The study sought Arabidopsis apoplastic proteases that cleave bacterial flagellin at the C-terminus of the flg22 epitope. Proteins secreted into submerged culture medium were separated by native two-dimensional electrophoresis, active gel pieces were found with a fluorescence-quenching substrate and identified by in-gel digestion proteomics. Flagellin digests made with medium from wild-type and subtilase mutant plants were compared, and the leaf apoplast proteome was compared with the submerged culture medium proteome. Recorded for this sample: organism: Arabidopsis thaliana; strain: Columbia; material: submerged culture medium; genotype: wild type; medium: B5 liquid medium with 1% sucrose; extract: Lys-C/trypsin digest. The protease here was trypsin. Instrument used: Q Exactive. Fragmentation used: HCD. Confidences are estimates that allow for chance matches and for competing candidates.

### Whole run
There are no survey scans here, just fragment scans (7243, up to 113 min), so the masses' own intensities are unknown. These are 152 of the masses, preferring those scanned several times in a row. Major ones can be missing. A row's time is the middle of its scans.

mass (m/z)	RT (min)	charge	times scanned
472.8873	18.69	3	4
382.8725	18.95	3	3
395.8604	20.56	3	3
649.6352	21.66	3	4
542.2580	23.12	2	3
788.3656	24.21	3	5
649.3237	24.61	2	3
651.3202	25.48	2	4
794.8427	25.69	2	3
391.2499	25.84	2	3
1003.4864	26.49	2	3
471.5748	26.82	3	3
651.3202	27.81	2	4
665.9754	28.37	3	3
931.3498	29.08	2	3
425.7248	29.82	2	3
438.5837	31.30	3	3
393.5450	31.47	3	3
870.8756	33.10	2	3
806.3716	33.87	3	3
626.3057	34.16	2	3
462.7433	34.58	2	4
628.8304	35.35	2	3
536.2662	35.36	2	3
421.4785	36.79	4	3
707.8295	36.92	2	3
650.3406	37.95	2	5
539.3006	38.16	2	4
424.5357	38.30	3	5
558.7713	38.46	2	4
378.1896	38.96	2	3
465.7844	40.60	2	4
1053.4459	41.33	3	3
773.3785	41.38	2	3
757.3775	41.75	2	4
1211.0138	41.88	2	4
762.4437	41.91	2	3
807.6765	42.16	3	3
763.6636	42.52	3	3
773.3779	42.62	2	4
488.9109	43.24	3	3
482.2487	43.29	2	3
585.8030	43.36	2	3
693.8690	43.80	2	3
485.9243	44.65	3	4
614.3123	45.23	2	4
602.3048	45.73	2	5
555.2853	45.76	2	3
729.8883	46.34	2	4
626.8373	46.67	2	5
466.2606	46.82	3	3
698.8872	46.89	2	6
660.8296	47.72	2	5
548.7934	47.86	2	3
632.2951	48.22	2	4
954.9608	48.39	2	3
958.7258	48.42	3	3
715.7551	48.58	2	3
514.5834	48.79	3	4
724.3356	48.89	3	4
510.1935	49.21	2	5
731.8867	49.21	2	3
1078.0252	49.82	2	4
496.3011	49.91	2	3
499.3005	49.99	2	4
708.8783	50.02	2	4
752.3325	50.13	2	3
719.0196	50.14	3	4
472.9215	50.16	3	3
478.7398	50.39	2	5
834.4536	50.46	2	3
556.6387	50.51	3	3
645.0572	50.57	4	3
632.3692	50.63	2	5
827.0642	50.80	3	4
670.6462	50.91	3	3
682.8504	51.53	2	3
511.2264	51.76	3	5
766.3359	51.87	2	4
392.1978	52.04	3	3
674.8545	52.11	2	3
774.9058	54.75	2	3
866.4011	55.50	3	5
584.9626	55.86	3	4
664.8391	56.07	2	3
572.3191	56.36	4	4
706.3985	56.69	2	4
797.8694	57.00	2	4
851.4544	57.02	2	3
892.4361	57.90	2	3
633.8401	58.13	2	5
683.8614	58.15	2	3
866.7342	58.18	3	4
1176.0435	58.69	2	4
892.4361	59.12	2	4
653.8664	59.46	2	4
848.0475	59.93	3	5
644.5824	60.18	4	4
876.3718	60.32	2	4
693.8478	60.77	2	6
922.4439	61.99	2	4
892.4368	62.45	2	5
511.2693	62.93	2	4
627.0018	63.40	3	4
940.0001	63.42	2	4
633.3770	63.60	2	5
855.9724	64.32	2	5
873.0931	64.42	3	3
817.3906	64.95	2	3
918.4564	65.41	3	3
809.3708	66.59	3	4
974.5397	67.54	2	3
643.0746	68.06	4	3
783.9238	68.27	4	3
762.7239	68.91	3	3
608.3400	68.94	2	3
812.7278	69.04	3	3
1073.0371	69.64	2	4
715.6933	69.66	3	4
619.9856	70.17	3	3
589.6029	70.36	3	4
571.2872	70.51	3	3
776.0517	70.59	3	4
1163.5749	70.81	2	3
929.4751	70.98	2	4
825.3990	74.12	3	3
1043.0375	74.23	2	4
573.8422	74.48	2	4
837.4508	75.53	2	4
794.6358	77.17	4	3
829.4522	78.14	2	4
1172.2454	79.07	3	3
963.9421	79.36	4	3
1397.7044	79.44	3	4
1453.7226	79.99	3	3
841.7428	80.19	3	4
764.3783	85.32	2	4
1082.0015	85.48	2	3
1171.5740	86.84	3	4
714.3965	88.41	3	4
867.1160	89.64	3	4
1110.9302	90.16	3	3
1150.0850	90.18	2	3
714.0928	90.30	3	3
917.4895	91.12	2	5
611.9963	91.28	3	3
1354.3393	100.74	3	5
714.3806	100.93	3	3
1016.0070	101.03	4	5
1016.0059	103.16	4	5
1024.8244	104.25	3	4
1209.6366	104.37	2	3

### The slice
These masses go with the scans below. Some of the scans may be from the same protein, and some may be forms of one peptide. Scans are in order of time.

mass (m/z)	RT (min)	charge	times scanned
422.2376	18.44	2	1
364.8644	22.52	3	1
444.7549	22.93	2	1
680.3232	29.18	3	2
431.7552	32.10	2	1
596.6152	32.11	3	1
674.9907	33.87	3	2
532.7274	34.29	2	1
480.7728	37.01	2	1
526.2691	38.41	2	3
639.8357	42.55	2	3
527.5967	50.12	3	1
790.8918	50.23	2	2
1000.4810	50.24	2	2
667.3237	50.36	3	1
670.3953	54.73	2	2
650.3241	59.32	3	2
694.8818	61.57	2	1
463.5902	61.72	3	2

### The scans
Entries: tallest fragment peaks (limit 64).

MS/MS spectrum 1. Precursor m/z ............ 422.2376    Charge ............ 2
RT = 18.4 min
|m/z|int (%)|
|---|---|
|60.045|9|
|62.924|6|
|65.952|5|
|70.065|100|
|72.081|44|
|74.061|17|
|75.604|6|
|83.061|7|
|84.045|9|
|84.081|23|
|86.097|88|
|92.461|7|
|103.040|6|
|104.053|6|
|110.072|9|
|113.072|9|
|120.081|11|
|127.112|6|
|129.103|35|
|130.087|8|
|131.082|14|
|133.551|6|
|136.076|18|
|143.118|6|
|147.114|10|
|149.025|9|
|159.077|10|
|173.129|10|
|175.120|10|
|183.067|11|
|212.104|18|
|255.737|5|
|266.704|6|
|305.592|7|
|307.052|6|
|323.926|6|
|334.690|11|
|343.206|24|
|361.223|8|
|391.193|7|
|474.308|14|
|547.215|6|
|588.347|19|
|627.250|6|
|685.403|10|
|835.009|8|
Plausible peptides: {"ASPNLSVR": "99%"}
From: Peroxidase 60 (PER60, Q9FMR0, Arabidopsis thaliana)
Identified fragments: S immonium = 60.045 | P immonium = 70.065 | V immonium = 72.081 | L/I immonium = 86.097 | a_2 = 131.082 | b_2 = 159.077 | y_1 = 175.120 | internal-PN = 212.104 | y_6-NH3(2+) = 334.690 | y_6(2+) = 343.206 | y_3 = 361.223 | y_4 = 474.308 | y_5 = 588.347 | y_6 = 685.403

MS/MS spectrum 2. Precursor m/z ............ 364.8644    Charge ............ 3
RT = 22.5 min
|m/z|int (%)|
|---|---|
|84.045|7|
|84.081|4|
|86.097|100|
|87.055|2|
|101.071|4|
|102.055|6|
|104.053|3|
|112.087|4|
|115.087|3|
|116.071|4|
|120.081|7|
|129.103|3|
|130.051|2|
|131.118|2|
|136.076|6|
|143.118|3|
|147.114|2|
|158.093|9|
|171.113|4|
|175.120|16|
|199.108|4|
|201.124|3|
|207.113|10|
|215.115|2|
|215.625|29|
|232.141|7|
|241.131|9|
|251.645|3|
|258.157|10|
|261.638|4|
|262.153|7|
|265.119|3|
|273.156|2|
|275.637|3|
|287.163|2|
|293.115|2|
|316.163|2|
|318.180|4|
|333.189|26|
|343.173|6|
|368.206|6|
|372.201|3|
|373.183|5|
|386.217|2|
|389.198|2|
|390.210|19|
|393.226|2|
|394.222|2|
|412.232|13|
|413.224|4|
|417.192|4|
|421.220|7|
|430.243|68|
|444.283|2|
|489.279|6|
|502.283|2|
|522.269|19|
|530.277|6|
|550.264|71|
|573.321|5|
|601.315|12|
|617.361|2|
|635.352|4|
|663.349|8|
Plausible peptides: {"TRYEIPTGR": "99%"}
From: Peroxidase 60 (PER60, Q9FMR0, Arabidopsis thaliana)
Identified fragments: E-H2O immonium = 84.045 | L/I immonium = 86.097 | E immonium = 102.055 | R-NH3 immonium = 112.087 | Y immonium = 136.076 | y_1-NH3 = 158.093 | internal-PT-CO = 171.113 | y_1 = 175.120 | internal-PT = 199.108 | y_4-NH3(2+) = 207.113 | y_2-NH3 = 215.115 | y_4(2+) = 215.625 | y_2 = 232.141 | b_2-NH3 = 241.131 | b_2 = 258.157 | internal-YE-CO = 265.119 | b_4(2+) = 275.637 | internal-YE = 293.115 | y_3-NH3 = 316.163 | y_3 = 333.189 | a_3 = 393.226 | y_4-H2O = 412.232 | b_3 = 421.220 | y_4 = 430.243 | a_4 = 522.269 | b_4 = 550.264 | a_5 = 635.352 | b_5 = 663.349

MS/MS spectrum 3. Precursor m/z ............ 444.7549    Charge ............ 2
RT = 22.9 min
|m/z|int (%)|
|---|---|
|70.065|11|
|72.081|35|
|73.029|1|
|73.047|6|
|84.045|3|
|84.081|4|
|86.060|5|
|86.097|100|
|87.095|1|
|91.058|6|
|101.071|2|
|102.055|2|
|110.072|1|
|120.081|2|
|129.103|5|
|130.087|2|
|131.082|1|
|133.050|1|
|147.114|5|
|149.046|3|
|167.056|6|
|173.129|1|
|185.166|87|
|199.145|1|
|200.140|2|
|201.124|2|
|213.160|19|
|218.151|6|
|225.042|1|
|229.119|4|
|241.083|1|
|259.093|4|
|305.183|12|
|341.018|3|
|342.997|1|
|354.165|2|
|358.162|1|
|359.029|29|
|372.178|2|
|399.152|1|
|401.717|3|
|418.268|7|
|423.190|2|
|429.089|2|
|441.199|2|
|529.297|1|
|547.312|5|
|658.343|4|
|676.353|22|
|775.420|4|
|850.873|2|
Plausible peptides: {"LVEELSAK": "99%"}
From: Peroxidase 60 (PER60, Q9FMR0, Arabidopsis thaliana)
Identified fragments: V immonium = 72.081 | E-H2O immonium = 84.045 | K-NH3 immonium = 84.081 | L/I immonium = 86.097 | E immonium = 102.055 | y_1-H2O = 129.103 | y_1-NH3 = 130.087 | y_1 = 147.114 | a_2 = 185.166 | y_2-H2O = 200.140 | y_2-NH3 = 201.124 | b_2 = 213.160 | y_2 = 218.151 | internal-VE = 229.119 | internal-EE-H2O = 241.083 | internal-EE = 259.093 | y_3 = 305.183 | internal-EEL-H2O = 354.165 | internal-VEE = 358.162 | internal-EEL = 372.178 | y_4 = 418.268 | y_5-H2O = 529.297 | y_5 = 547.312 | y_6-H2O = 658.343 | y_6 = 676.353 | y_7 = 775.420

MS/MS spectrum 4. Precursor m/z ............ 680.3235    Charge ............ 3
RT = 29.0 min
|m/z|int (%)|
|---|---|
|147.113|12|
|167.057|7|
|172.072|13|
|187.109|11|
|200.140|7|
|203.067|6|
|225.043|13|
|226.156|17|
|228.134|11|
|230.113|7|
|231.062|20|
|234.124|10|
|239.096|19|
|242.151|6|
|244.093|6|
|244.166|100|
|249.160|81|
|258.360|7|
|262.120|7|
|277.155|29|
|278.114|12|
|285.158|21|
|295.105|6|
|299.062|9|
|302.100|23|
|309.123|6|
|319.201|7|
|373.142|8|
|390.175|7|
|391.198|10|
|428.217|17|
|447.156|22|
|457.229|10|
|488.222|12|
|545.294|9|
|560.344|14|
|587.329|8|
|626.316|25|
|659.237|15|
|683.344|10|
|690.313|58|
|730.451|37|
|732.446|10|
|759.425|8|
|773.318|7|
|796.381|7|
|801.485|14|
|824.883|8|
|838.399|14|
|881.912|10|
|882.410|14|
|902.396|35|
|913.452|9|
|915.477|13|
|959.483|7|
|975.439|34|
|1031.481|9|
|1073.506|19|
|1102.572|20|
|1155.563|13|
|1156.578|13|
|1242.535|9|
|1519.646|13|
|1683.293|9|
Plausible peptides: {"LYNFQNTQKPDPSM[Oxidation]DPK": "90%"}
From: Peroxidase 60 (PER60, Q9FMR0, Arabidopsis thaliana)
Identified fragments: y_1 = 147.113 | y_2-H2O = 226.156 | y_2 = 244.166 | a_2 = 249.160 | b_2 = 277.155 | internal-NFQ = 390.175 | b_3 = 391.198 | internal-DPSM[Oxidation] = 447.156 | y_4-H2O = 488.222 | y_6-CH4SO = 626.316 | internal-PDPSM[Oxidation]D = 659.237 | y_6 = 690.313 | y_14(2+) = 824.883 | y_8-CH4SO = 838.399 | y_15(2+) = 881.912 | y_15(2+)+i = 882.410 | y_8 = 902.396

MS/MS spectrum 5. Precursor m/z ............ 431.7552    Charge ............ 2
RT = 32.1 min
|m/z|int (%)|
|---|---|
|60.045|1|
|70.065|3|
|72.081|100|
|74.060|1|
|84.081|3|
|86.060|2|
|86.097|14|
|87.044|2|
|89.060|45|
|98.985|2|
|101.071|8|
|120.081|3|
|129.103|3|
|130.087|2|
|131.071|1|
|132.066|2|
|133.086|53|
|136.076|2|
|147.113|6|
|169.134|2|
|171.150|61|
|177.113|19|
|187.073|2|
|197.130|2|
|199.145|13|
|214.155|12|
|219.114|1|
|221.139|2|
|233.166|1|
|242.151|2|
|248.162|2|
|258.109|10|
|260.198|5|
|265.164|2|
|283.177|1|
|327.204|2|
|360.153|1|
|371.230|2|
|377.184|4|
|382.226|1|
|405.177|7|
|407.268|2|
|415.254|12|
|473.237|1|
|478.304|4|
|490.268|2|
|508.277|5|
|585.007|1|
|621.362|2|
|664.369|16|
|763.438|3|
Plausible peptides: {"VVGEAFIK": "99%"}
From: Peroxidase 60 (PER60, Q9FMR0, Arabidopsis thaliana)
Identified fragments: V immonium = 72.081 | K-NH3 immonium = 84.081 | L/I immonium = 86.097 | F immonium = 120.081 | y_1-H2O = 129.103 | y_1-NH3 = 130.087 | y_1 = 147.113 | a_2 = 171.150 | internal-GE = 187.073 | b_2 = 199.145 | internal-AF = 219.114 | internal-GEA = 258.109 | y_2 = 260.198 | y_7(2+) = 382.226 | internal-GEAF = 405.177 | y_3 = 407.268 | y_4 = 478.304 | y_6 = 664.369 | y_7 = 763.438

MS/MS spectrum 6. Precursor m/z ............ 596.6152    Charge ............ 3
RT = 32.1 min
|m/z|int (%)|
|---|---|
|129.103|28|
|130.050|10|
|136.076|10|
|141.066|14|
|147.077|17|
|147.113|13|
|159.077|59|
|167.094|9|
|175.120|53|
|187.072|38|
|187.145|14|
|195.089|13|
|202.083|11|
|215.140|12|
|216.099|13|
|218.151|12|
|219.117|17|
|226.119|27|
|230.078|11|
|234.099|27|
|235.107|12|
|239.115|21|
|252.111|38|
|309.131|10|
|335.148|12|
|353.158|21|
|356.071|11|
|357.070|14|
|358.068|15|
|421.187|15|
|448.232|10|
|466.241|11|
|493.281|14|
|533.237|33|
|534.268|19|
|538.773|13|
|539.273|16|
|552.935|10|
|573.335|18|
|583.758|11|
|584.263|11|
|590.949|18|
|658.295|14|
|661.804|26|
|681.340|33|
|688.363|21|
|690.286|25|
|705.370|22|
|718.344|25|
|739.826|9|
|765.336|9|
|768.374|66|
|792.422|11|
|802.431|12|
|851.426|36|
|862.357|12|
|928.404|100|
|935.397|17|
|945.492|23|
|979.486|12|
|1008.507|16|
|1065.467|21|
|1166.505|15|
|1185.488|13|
Plausible peptides: {"GGHTIGVTHC[Carbamidomethyl]SFIMDR": "99%"}
From: Peroxidase 60 (PER60, Q9FMR0, Arabidopsis thaliana)
Identified fragments: internal-GH-CO = 167.094 | y_1 = 175.120 | internal-TI-CO = 187.145 | internal-GH = 195.089 | internal-TI = 215.140 | b_3-H2O = 234.099 | internal-SF = 235.107 | internal-HT = 239.115 | b_3 = 252.111 | b_4-H2O = 335.148 | b_4 = 353.158 | y_3 = 421.187 | b_5-H2O = 448.232 | b_5 = 466.241 | y_8(2+) = 533.237 | y_4 = 534.268 | y_9(2+) = 583.758 | y_9(2+)+i = 584.263 | precursor-NH3(3+) = 590.949 | y_11(2+) = 661.804 | y_5 = 681.340 | b_8-H2O = 705.370 | y_12(2+) = 718.344 | y_6 = 768.374 | y_7 = 928.404 | y_8 = 1065.467 | y_9 = 1166.505

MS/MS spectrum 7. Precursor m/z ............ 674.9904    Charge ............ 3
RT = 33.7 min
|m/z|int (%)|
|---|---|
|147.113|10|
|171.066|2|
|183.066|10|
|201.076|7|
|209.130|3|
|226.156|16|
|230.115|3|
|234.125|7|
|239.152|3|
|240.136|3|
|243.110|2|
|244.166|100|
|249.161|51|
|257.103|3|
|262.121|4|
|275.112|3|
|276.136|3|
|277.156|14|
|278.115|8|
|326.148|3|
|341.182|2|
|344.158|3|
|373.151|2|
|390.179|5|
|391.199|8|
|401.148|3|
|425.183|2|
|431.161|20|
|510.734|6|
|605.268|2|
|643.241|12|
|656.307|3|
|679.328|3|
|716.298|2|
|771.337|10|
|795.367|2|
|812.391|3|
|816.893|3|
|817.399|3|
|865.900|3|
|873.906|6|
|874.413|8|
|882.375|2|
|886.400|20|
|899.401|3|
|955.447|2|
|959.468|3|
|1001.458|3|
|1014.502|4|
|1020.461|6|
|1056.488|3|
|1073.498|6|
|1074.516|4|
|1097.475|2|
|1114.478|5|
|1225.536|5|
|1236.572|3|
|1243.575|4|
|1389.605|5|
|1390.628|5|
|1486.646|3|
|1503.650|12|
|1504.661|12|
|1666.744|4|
Compared with scan 4, the neutral mass is about 16.00 Da lighter. Recurring here: that scan's b_2, b_3, y_1 and y_2. Moved by the same mass, divided by the ion's charge: scan 4's y_8 to 886.400, y_14(2+) to 816.893, y_15(2+) to 873.906.
Plausible peptides: {"LYNFQNTQKPDPSMDPK": "99%"}
From: Peroxidase 60 (PER60, Q9FMR0, Arabidopsis thaliana)
Identified fragments: y_1 = 147.113 | y_2-H2O = 226.156 | internal-TQ = 230.115 | internal-NF-CO = 234.125 | internal-QN = 243.110 | y_2 = 244.166 | a_2 = 249.161 | internal-NF = 262.121 | internal-FQ = 276.136 | b_2 = 277.156 | internal-YN = 278.115 | internal-QNT-H2O = 326.148 | y_3-H2O = 341.182 | internal-QNT = 344.158 | internal-NFQ = 390.179 | b_3 = 391.199 | internal-YNF = 425.183 | internal-DPSM = 431.161 | internal-PDPSMD = 643.241 | y_6-H2O = 656.307 | y_12(2+) = 679.328 | y_7-H2O = 771.337 | y_14(2+) = 816.893 | y_14(2+)+i = 817.399 | y_15(2+) = 873.906 | y_15(2+)+i = 874.413 | y_8 = 886.400 | y_16(2+) = 955.447 | y_9 = 1014.502

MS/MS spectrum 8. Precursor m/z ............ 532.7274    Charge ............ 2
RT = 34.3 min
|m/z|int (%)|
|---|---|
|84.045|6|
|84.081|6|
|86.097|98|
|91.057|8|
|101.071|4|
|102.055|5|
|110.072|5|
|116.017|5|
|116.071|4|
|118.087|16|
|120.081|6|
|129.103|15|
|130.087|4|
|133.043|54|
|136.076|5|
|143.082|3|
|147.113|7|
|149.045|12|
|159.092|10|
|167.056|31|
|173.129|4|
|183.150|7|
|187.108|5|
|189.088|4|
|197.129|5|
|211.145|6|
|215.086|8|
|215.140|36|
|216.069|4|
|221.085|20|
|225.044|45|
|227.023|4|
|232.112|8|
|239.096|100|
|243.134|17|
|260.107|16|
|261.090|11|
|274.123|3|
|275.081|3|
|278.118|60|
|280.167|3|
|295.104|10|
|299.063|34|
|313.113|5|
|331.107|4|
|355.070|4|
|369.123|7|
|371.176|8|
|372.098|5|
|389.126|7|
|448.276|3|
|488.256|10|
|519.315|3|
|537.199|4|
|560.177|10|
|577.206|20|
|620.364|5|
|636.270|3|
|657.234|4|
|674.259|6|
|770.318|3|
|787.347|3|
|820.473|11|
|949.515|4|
Plausible peptides: {"STC[Carbamidomethyl]NNPLC[Carbamidomethyl]V": "99%"}
From: Peroxidase 60 (PER60, Q9FMR0, Arabidopsis thaliana)
Identified fragments: L/I immonium = 86.097 | y_1 = 118.087 | C(cam) immonium = 133.043 | b_2 = 189.088 | y_2-H2O = 260.107 | y_2 = 278.118 | b_3-H2O = 331.107 | internal-PLC[Carbamidomethyl] = 371.176 | internal-C[Carbamidomethyl]NN = 389.126 | y_4 = 488.256 | b_5-NH3 = 560.177 | b_5 = 577.206 | b_6-NH3 = 657.234 | b_6 = 674.259 | b_7-NH3 = 770.318 | b_7 = 787.347

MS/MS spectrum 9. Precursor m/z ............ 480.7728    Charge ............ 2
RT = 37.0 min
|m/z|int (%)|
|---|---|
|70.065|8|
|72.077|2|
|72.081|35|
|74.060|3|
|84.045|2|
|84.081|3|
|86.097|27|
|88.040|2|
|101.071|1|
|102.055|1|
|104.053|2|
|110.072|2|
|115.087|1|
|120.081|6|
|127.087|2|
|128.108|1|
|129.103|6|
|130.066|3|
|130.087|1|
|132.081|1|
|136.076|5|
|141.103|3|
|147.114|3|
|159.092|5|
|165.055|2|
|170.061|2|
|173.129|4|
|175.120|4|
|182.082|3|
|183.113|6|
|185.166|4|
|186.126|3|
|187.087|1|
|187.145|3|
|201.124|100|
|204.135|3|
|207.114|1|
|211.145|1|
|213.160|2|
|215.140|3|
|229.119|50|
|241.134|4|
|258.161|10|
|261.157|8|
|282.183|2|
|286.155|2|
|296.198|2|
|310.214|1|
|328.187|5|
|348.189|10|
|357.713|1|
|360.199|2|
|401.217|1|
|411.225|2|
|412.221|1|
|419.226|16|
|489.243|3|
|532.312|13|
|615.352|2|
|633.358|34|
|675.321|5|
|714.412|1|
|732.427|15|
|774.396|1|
Plausible peptides: {"DLVTLASGGK": "99%"}
From: Peroxidase 60 (PER60, Q9FMR0, Arabidopsis thaliana)
Identified fragments: V immonium = 72.081 | T immonium = 74.060 | K-NH3 immonium = 84.081 | L/I immonium = 86.097 | a_1 = 88.040 | y_1-H2O = 129.103 | y_1-NH3 = 130.087 | y_1 = 147.114 | internal-LV-CO = 185.166 | y_2-H2O = 186.126 | internal-TL-CO = 187.145 | a_2 = 201.124 | y_2 = 204.135 | internal-LV = 213.160 | internal-TL = 215.140 | b_2 = 229.119 | y_3 = 261.157 | b_3 = 328.187 | y_4 = 348.189 | y_8-H2O(2+) = 357.713 | y_5-H2O = 401.217 | b_4-H2O = 411.225 | y_5 = 419.226 | y_6 = 532.312 | y_7-H2O = 615.352 | y_7 = 633.358 | y_8-H2O = 714.412 | y_8 = 732.427

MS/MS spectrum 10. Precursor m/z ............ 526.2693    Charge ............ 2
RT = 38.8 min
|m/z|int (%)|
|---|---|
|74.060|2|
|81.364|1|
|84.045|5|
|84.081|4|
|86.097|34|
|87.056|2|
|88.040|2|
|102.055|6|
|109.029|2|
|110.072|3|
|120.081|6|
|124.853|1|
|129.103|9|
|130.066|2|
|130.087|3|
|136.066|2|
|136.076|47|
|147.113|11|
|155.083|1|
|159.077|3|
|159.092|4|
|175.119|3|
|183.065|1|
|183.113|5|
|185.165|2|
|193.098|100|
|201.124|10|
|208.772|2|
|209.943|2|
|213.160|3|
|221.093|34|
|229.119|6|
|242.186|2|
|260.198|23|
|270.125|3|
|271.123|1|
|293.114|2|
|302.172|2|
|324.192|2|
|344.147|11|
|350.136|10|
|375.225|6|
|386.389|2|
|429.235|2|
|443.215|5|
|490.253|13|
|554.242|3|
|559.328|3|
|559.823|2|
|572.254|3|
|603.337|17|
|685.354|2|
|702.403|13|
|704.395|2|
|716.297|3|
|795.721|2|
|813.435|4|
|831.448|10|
Plausible peptides: {"GYEVIDDIK": "99%"}
From: Peroxidase 60 (PER60, Q9FMR0, Arabidopsis thaliana)
Identified fragments: E-H2O immonium = 84.045 | K-NH3 immonium = 84.081 | L/I immonium = 86.097 | D immonium = 88.040 | E immonium = 102.055 | y_1-H2O = 129.103 | y_1-NH3 = 130.087 | Y immonium = 136.076 | y_1 = 147.113 | internal-VI-CO = 185.165 | a_2 = 193.098 | internal-EV-CO = 201.124 | internal-VI = 213.160 | b_2 = 221.093 | internal-EV = 229.119 | y_2-H2O = 242.186 | y_2 = 260.198 | internal-YE = 293.114 | y_5(2+) = 302.172 | internal-IDD = 344.147 | b_3 = 350.136 | y_3 = 375.225 | internal-VIDD = 443.215 | y_4 = 490.253 | y_5 = 603.337 | y_6 = 702.403 | y_7-H2O = 813.435 | y_7 = 831.448

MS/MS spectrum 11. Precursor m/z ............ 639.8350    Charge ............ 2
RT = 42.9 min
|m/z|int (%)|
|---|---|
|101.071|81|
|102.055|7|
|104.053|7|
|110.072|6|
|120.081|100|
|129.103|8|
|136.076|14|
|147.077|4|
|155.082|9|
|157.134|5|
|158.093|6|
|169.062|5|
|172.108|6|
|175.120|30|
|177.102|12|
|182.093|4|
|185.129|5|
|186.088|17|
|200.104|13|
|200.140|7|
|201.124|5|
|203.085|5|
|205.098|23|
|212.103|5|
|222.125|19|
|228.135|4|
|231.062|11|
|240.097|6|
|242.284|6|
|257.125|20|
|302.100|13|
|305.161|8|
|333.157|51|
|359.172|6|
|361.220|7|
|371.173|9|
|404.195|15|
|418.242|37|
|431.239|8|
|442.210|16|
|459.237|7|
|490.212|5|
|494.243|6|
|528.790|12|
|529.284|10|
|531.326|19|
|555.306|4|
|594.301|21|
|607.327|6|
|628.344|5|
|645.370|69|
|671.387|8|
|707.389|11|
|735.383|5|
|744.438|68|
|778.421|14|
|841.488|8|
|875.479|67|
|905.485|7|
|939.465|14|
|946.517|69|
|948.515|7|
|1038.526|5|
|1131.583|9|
Plausible peptides: {"FGQAMVNLGSVR": "99%"}
From: Peroxidase 60 (PER60, Q9FMR0, Arabidopsis thaliana)
Identified fragments: Q immonium = 101.071 | M immonium = 104.053 | F immonium = 120.081 | y_1-NH3 = 158.093 | internal-QA-CO = 172.108 | y_1 = 175.120 | a_2 = 177.102 | internal-GQ = 186.088 | internal-QA = 200.104 | internal-NL-CO = 200.140 | internal-AM = 203.085 | b_2 = 205.098 | internal-NL = 228.135 | internal-GQA = 257.125 | a_3 = 305.161 | b_3 = 333.157 | y_3 = 361.220 | b_4 = 404.195 | y_4 = 418.242 | y_10-H2O(2+) = 528.790 | y_10-NH3(2+) = 529.284 | y_5 = 531.326 | y_6-NH3 = 628.344 | y_6 = 645.370 | y_7 = 744.438 | y_8 = 875.479 | y_9 = 946.517

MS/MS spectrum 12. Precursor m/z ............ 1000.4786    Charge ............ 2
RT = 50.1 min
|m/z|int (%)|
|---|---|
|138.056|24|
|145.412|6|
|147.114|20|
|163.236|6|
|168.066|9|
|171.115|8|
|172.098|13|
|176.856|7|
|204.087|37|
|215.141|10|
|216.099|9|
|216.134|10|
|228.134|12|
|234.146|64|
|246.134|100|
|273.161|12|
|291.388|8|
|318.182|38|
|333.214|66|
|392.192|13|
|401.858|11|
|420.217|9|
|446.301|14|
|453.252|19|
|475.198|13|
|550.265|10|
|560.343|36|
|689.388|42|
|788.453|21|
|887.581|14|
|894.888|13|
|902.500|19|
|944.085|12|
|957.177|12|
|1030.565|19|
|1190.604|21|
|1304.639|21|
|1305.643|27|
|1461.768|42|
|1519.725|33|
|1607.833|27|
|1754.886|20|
Plausible peptides: {"LGFYSQNC[Carbamidomethyl]QNVENIVSK": "99%"}
From: Peroxidase 60 (PER60, Q9FMR0, Arabidopsis thaliana)
Identified fragments: y_1 = 147.114 | b_2 = 171.115 | internal-SQ = 216.099 | y_2-H2O = 216.134 | internal-NI = 228.134 | y_2 = 234.146 | b_3 = 318.182 | y_3 = 333.214 | y_4 = 446.301 | b_5-H2O = 550.265 | y_5 = 560.343 | y_6 = 689.388 | y_7 = 788.453 | y_8 = 902.500 | y_9 = 1030.565 | y_10 = 1190.604 | y_11 = 1304.639 | y_11+i = 1305.643 | y_13 = 1519.725

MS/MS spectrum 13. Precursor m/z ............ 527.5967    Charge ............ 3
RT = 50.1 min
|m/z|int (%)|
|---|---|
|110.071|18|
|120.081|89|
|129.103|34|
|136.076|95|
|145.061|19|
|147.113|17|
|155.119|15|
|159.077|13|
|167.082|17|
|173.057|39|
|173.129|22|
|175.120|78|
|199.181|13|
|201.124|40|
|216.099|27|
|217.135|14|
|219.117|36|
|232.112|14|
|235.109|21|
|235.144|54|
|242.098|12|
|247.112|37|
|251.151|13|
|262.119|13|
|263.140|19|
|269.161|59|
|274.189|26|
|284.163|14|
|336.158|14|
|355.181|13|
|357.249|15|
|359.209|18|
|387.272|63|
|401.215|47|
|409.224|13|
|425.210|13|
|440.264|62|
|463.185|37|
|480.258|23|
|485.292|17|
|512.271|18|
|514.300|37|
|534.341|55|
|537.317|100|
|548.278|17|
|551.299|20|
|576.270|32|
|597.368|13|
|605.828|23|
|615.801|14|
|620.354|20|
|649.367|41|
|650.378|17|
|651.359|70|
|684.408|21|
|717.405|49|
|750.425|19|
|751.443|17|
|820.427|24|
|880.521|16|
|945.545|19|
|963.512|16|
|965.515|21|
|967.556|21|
Plausible peptides: {"M[Oxidation]VTDIANGNDFLVR": "99%"}
From: Peroxidase 60 (PER60, Q9FMR0, Arabidopsis thaliana)
Identified fragments: F immonium = 120.081 | y_1 = 175.120 | a_2 = 219.117 | b_2 = 247.112 | y_2 = 274.189 | b_3-CH4SO = 284.163 | y_3 = 387.272 | b_4 = 463.185 | b_5-CH4SO = 512.271 | y_4 = 534.341 | a_5 = 548.278 | b_5 = 576.270 | y_5 = 649.367 | y_7 = 820.427

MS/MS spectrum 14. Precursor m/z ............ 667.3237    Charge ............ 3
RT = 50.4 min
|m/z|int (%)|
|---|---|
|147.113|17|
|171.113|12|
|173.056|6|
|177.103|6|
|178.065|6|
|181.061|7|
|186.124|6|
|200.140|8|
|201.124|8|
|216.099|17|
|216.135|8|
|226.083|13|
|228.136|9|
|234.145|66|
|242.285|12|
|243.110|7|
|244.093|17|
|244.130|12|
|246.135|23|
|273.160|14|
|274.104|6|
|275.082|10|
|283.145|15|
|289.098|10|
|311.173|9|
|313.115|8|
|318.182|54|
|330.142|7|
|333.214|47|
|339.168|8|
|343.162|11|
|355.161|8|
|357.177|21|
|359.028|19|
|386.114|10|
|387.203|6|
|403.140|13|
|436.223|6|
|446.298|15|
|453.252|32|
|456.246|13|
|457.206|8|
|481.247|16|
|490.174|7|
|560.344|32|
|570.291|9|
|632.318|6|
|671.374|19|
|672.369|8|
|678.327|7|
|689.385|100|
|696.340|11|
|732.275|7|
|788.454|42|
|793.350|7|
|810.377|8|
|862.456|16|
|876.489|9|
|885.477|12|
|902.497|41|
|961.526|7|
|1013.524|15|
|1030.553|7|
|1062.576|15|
The same neutral mass as scan 12, at another charge and at about the same time. Shared peaks include scan 12's y_2, y_3, y_4, y_5, y_6, y_7, y_8 and y_9.
Plausible peptides: {"LGFYSQNC[Carbamidomethyl]QNVENIVSK": "99%"}
From: Peroxidase 60 (PER60, Q9FMR0, Arabidopsis thaliana)
Identified fragments: y_1 = 147.113 | b_2 = 171.113 | internal-NI-CO = 200.140 | internal-SQ = 216.099 | y_2-H2O = 216.135 | internal-EN-H2O = 226.083 | internal-NI = 228.136 | y_2 = 234.145 | internal-QN = 243.110 | internal-EN = 244.093 | internal-NC[Carbamidomethyl] = 275.082 | internal-C[Carbamidomethyl]Q = 289.098 | b_3 = 318.182 | internal-SQN = 330.142 | y_3 = 333.214 | internal-ENI-H2O = 339.168 | internal-NVE = 343.162 | internal-ENI = 357.177 | internal-QNC[Carbamidomethyl] = 403.140 | y_4 = 446.298 | a_4 = 453.252 | internal-VENI = 456.246 | internal-NVEN = 457.206 | b_4 = 481.247 | internal-SQNC[Carbamidomethyl] = 490.174 | y_5 = 560.344 | y_6-H2O = 671.374 | b_6-H2O = 678.327 | y_6 = 689.385 | b_6 = 696.340 | y_7 = 788.454 | b_7-NH3 = 793.350 | b_7 = 810.377 | y_8-NH3 = 885.477 | y_8 = 902.497 | y_9-NH3 = 1013.524 | y_9 = 1030.553

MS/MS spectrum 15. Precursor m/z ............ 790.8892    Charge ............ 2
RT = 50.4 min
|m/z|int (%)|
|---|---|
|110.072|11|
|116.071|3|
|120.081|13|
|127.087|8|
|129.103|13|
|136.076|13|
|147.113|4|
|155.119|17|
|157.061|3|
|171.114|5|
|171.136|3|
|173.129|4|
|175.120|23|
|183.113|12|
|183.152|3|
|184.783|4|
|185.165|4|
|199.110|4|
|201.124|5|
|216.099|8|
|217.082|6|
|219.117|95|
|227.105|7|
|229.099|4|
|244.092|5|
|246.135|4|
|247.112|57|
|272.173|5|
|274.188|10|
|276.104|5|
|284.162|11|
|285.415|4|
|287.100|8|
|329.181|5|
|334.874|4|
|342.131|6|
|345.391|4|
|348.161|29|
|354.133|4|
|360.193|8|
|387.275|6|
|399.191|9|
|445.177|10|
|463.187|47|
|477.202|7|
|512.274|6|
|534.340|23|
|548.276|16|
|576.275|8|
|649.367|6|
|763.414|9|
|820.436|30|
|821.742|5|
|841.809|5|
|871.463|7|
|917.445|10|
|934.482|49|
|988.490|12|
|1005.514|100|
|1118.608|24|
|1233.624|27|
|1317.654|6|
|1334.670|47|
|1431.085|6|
Same neutral mass as scan 13, at another charge and at about the same time. The peaks in common include that scan's b_4, b_5, y_1, y_2, y_3, y_4, y_5 and y_7.
Plausible peptides: {"M[Oxidation]VTDIANGNDFLVR": "99%"}
From: Peroxidase 60 (PER60, Q9FMR0, Arabidopsis thaliana)
Identified fragments: F immonium = 120.081 | internal-VT-CO = 173.129 | y_1 = 175.120 | b_2-CH4SO = 183.113 | internal-VT = 201.124 | internal-TD = 217.082 | a_2 = 219.117 | b_2-H2O = 229.099 | b_2 = 247.112 | y_2 = 274.188 | b_3-CH4SO = 284.162 | internal-GND = 287.100 | b_3 = 348.161 | y_3 = 387.275 | b_4-CH4SO = 399.191 | b_4-H2O = 445.177 | b_4 = 463.187 | b_5-CH4SO = 512.274 | y_4 = 534.340 | a_5 = 548.276 | b_5 = 576.275 | y_5 = 649.367 | y_6 = 763.414 | y_7 = 820.436 | y_8-NH3 = 917.445 | y_8 = 934.482 | y_9-NH3 = 988.490 | y_9 = 1005.514 | y_10 = 1118.608 | y_11 = 1233.624 | y_12-NH3 = 1317.654 | y_12 = 1334.670

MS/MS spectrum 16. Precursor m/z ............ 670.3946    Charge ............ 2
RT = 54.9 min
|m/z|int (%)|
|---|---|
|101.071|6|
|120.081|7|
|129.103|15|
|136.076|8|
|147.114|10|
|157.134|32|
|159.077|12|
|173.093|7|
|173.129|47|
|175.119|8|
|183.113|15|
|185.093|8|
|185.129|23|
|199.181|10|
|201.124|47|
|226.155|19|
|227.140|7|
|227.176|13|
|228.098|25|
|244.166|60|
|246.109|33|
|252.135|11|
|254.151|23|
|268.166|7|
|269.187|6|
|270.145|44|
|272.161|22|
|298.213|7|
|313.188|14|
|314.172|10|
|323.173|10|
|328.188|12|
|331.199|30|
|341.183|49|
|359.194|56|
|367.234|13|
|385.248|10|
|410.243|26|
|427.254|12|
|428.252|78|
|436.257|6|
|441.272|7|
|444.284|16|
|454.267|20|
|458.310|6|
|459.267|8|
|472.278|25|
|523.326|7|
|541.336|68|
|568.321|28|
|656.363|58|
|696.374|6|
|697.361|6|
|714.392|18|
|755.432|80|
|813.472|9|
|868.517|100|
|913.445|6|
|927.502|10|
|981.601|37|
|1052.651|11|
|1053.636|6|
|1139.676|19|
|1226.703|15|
Plausible peptides: {"ISSALLVDLPSPK": "99%"}
From: Peroxidase 60 (PER60, Q9FMR0, Arabidopsis thaliana)
Identified fragments: y_1-H2O = 129.103 | y_1 = 147.114 | internal-AL-CO = 157.134 | internal-SA = 159.077 | a_2 = 173.129 | b_2-H2O = 183.113 | internal-PS = 185.093 | internal-AL = 185.129 | internal-LL-CO = 199.181 | b_2 = 201.124 | y_2-H2O = 226.155 | y_2-NH3 = 227.140 | internal-LL = 227.176 | internal-SSA-H2O = 228.098 | y_2 = 244.166 | internal-SSA = 246.109 | internal-SAL-H2O = 254.151 | b_3-H2O = 270.145 | internal-SAL = 272.161 | internal-ALL = 298.213 | y_3-H2O = 313.188 | y_3-NH3 = 314.172 | internal-LVD = 328.188 | y_3 = 331.199 | b_4-H2O = 341.183 | b_4 = 359.194 | internal-SALL = 385.248 | y_4-H2O = 410.243 | y_4 = 428.252 | internal-LLVD = 441.272 | a_5 = 444.284 | b_5-H2O = 454.267 | b_5 = 472.278 | y_5-H2O = 523.326 | y_5 = 541.336 | y_6 = 656.363 | y_7 = 755.432 | y_8 = 868.517 | y_9 = 981.601 | y_11 = 1139.676 | y_12 = 1226.703

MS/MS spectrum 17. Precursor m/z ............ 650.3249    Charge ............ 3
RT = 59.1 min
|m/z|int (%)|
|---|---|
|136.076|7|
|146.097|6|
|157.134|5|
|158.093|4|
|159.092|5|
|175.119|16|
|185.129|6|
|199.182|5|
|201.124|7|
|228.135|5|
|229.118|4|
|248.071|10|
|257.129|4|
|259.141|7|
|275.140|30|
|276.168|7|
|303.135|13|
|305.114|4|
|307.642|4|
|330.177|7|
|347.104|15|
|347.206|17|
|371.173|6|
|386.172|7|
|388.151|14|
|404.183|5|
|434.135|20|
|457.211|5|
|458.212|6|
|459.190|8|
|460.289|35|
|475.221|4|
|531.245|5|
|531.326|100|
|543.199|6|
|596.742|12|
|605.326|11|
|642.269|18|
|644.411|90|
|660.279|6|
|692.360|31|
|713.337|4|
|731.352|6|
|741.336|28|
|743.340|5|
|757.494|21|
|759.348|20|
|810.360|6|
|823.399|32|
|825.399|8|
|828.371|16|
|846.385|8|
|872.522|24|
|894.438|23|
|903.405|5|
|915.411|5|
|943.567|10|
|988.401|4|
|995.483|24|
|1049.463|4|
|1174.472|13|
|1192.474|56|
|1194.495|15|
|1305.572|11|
Plausible peptides: {"EC[Carbamidomethyl]DRVVSC[Carbamidomethyl]ADIIALATR": "99%"}
From: Peroxidase 60 (PER60, Q9FMR0, Arabidopsis thaliana)
Identified fragments: internal-IA-CO = 157.134 | y_1-NH3 = 158.093 | y_1 = 175.119 | internal-IA = 185.129 | internal-DI-CO = 201.124 | internal-DI = 229.118 | internal-SC[Carbamidomethyl] = 248.071 | y_2-NH3 = 259.141 | y_2 = 276.168 | y_3-NH3 = 330.177 | internal-C[Carbamidomethyl]AD = 347.104 | y_3 = 347.206 | b_6-H2O(2+) = 371.173 | internal-SC[Carbamidomethyl]AD = 434.135 | y_4 = 460.289 | y_5 = 531.326 | b_4-H2O = 543.199 | b_10(2+) = 596.742 | b_5-H2O = 642.269 | y_6 = 644.411 | b_5 = 660.279 | a_6 = 731.352 | b_6-H2O = 741.336 | y_7 = 757.494 | b_6 = 759.348 | b_7-H2O = 828.371 | b_7 = 846.385 | y_8 = 872.522 | y_9 = 943.567 | b_8-H2O = 988.401 | b_10-H2O = 1174.472 | b_10 = 1192.474 | b_11 = 1305.572

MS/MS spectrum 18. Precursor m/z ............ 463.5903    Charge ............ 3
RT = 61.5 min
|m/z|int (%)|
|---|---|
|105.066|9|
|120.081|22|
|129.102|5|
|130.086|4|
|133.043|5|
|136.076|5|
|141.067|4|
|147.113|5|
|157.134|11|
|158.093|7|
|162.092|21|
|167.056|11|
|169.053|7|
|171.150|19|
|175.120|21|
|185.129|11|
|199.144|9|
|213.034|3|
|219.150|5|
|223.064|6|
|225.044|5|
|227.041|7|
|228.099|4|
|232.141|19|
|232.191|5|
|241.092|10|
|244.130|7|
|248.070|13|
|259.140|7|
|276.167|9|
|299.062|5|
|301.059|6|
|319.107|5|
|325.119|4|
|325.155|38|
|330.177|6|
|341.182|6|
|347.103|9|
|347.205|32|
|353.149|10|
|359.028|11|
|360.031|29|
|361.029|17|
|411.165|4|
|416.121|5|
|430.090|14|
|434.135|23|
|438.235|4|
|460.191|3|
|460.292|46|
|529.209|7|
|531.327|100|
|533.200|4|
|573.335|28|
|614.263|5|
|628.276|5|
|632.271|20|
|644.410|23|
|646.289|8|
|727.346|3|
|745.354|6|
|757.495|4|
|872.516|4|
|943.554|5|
Against scan 17, this peptide measures about 560.20 Da lighter. The peaks in common include that scan's y_2, y_3, y_4, y_5, y_6, y_7, y_8 and y_9. Shifted by that mass: scan 17's b_6 to 199.144 (b_2 here), b_10 to 632.271 (b_6 here), b_11 to 745.354 (b_7 here).
Plausible peptides: {"VVSC[Carbamidomethyl]ADIIALATR": "99%"}
From: Peroxidase 60 (PER60, Q9FMR0, Arabidopsis thaliana)
Identified fragments: C(cam) immonium = 133.043 | internal-IA-CO = 157.134 | y_1-NH3 = 158.093 | a_2 = 171.150 | y_1 = 175.120 | internal-IA = 185.129 | b_2 = 199.144 | internal-SC[Carbamidomethyl] = 248.070 | y_2-NH3 = 259.140 | y_2 = 276.167 | internal-SC[Carbamidomethyl]A = 319.107 | y_3-NH3 = 330.177 | internal-C[Carbamidomethyl]AD = 347.103 | y_3 = 347.205 | internal-SC[Carbamidomethyl]AD = 434.135 | y_4 = 460.292 | y_5 = 531.327 | b_6-H2O = 614.263 | b_6 = 632.271 | y_6 = 644.410 | b_7-H2O = 727.346 | b_7 = 745.354 | y_7 = 757.495 | y_8 = 872.516 | y_9 = 943.554

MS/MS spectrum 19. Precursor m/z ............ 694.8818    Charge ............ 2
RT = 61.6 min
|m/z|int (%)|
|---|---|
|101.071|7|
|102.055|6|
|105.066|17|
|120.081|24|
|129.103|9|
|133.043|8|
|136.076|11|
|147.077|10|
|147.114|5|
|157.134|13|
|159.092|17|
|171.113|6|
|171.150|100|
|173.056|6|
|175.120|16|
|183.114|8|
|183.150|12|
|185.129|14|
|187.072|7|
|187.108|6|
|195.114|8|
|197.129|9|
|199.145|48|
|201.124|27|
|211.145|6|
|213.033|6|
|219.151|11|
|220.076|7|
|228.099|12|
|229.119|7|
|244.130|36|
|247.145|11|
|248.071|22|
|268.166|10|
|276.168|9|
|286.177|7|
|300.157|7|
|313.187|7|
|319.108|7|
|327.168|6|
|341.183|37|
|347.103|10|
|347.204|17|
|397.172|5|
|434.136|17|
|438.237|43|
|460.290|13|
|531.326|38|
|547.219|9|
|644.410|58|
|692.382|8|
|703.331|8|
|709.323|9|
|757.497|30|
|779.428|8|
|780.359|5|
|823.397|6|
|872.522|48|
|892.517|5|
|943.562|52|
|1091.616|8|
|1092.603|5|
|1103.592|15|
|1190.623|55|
Same neutral mass as scan 18, at another charge and at about the same time. The peaks in common include scan 18's y_2, y_3, y_4, y_5, y_6, y_7, y_8 and y_9.
Plausible peptides: {"VVSC[Carbamidomethyl]ADIIALATR": "99%"}
From: Peroxidase 60 (PER60, Q9FMR0, Arabidopsis thaliana)
Identified fragments: C(cam) immonium = 133.043 | internal-IA-CO = 157.134 | a_2 = 171.150 | y_1 = 175.120 | internal-IA = 185.129 | internal-AD = 187.072 | internal-VS = 187.108 | b_2 = 199.145 | internal-DI-CO = 201.124 | internal-SC[Carbamidomethyl]-CO = 220.076 | internal-DI = 229.119 | internal-SC[Carbamidomethyl] = 248.071 | b_3-H2O = 268.166 | y_2 = 276.168 | b_3 = 286.177 | internal-ADI = 300.157 | internal-SC[Carbamidomethyl]A = 319.108 | internal-C[Carbamidomethyl]AD = 347.103 | y_3 = 347.204 | internal-SC[Carbamidomethyl]AD = 434.136 | y_4 = 460.290 | y_5 = 531.326 | y_6 = 644.410 | y_7 = 757.497 | y_8 = 872.522 | y_9 = 943.562 | y_10 = 1103.592 | y_11 = 1190.623

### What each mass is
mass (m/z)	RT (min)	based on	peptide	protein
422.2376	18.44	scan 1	ASPNLSVR	PER60
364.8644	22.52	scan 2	TRYEIPTGR	PER60
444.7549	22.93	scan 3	LVEELSAK	PER60
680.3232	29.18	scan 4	LYNFQNTQKPDPSM[Oxidation]DPK	PER60
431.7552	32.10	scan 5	VVGEAFIK	PER60
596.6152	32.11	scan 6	GGHTIGVTHC[Carbamidomethyl]SFIMDR	PER60
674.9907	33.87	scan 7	LYNFQNTQKPDPSMDPK	PER60
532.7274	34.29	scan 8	STC[Carbamidomethyl]NNPLC[Carbamidomethyl]V	PER60
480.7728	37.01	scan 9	DLVTLASGGK	PER60
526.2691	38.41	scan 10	GYEVIDDIK	PER60
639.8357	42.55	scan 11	FGQAMVNLGSVR	PER60
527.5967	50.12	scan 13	M[Oxidation]VTDIANGNDFLVR	PER60
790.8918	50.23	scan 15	M[Oxidation]VTDIANGNDFLVR	PER60
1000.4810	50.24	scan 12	LGFYSQNC[Carbamidomethyl]QNVENIVSK	PER60
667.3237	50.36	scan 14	LGFYSQNC[Carbamidomethyl]QNVENIVSK	PER60
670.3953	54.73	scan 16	ISSALLVDLPSPK	PER60
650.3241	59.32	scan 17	EC[Carbamidomethyl]DRVVSC[Carbamidomethyl]ADIIALATR	PER60
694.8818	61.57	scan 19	VVSC[Carbamidomethyl]ADIIALATR	PER60
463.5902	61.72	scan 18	VVSC[Carbamidomethyl]ADIIALATR	PER60

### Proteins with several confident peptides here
- Scans 1, 2, 3, 4, 5, 6, 7, 8, 9, 10, 11, 12, 13, 14, 15, 16, 17, 18 and 19: 15 peptides of Peroxidase 60 (PER60, Q9FMR0, Arabidopsis thaliana). These scans cover residues 30-54, 90-106, 112-147, 152-164, 189-229, 282-307 and 323-331 of its 331 residues.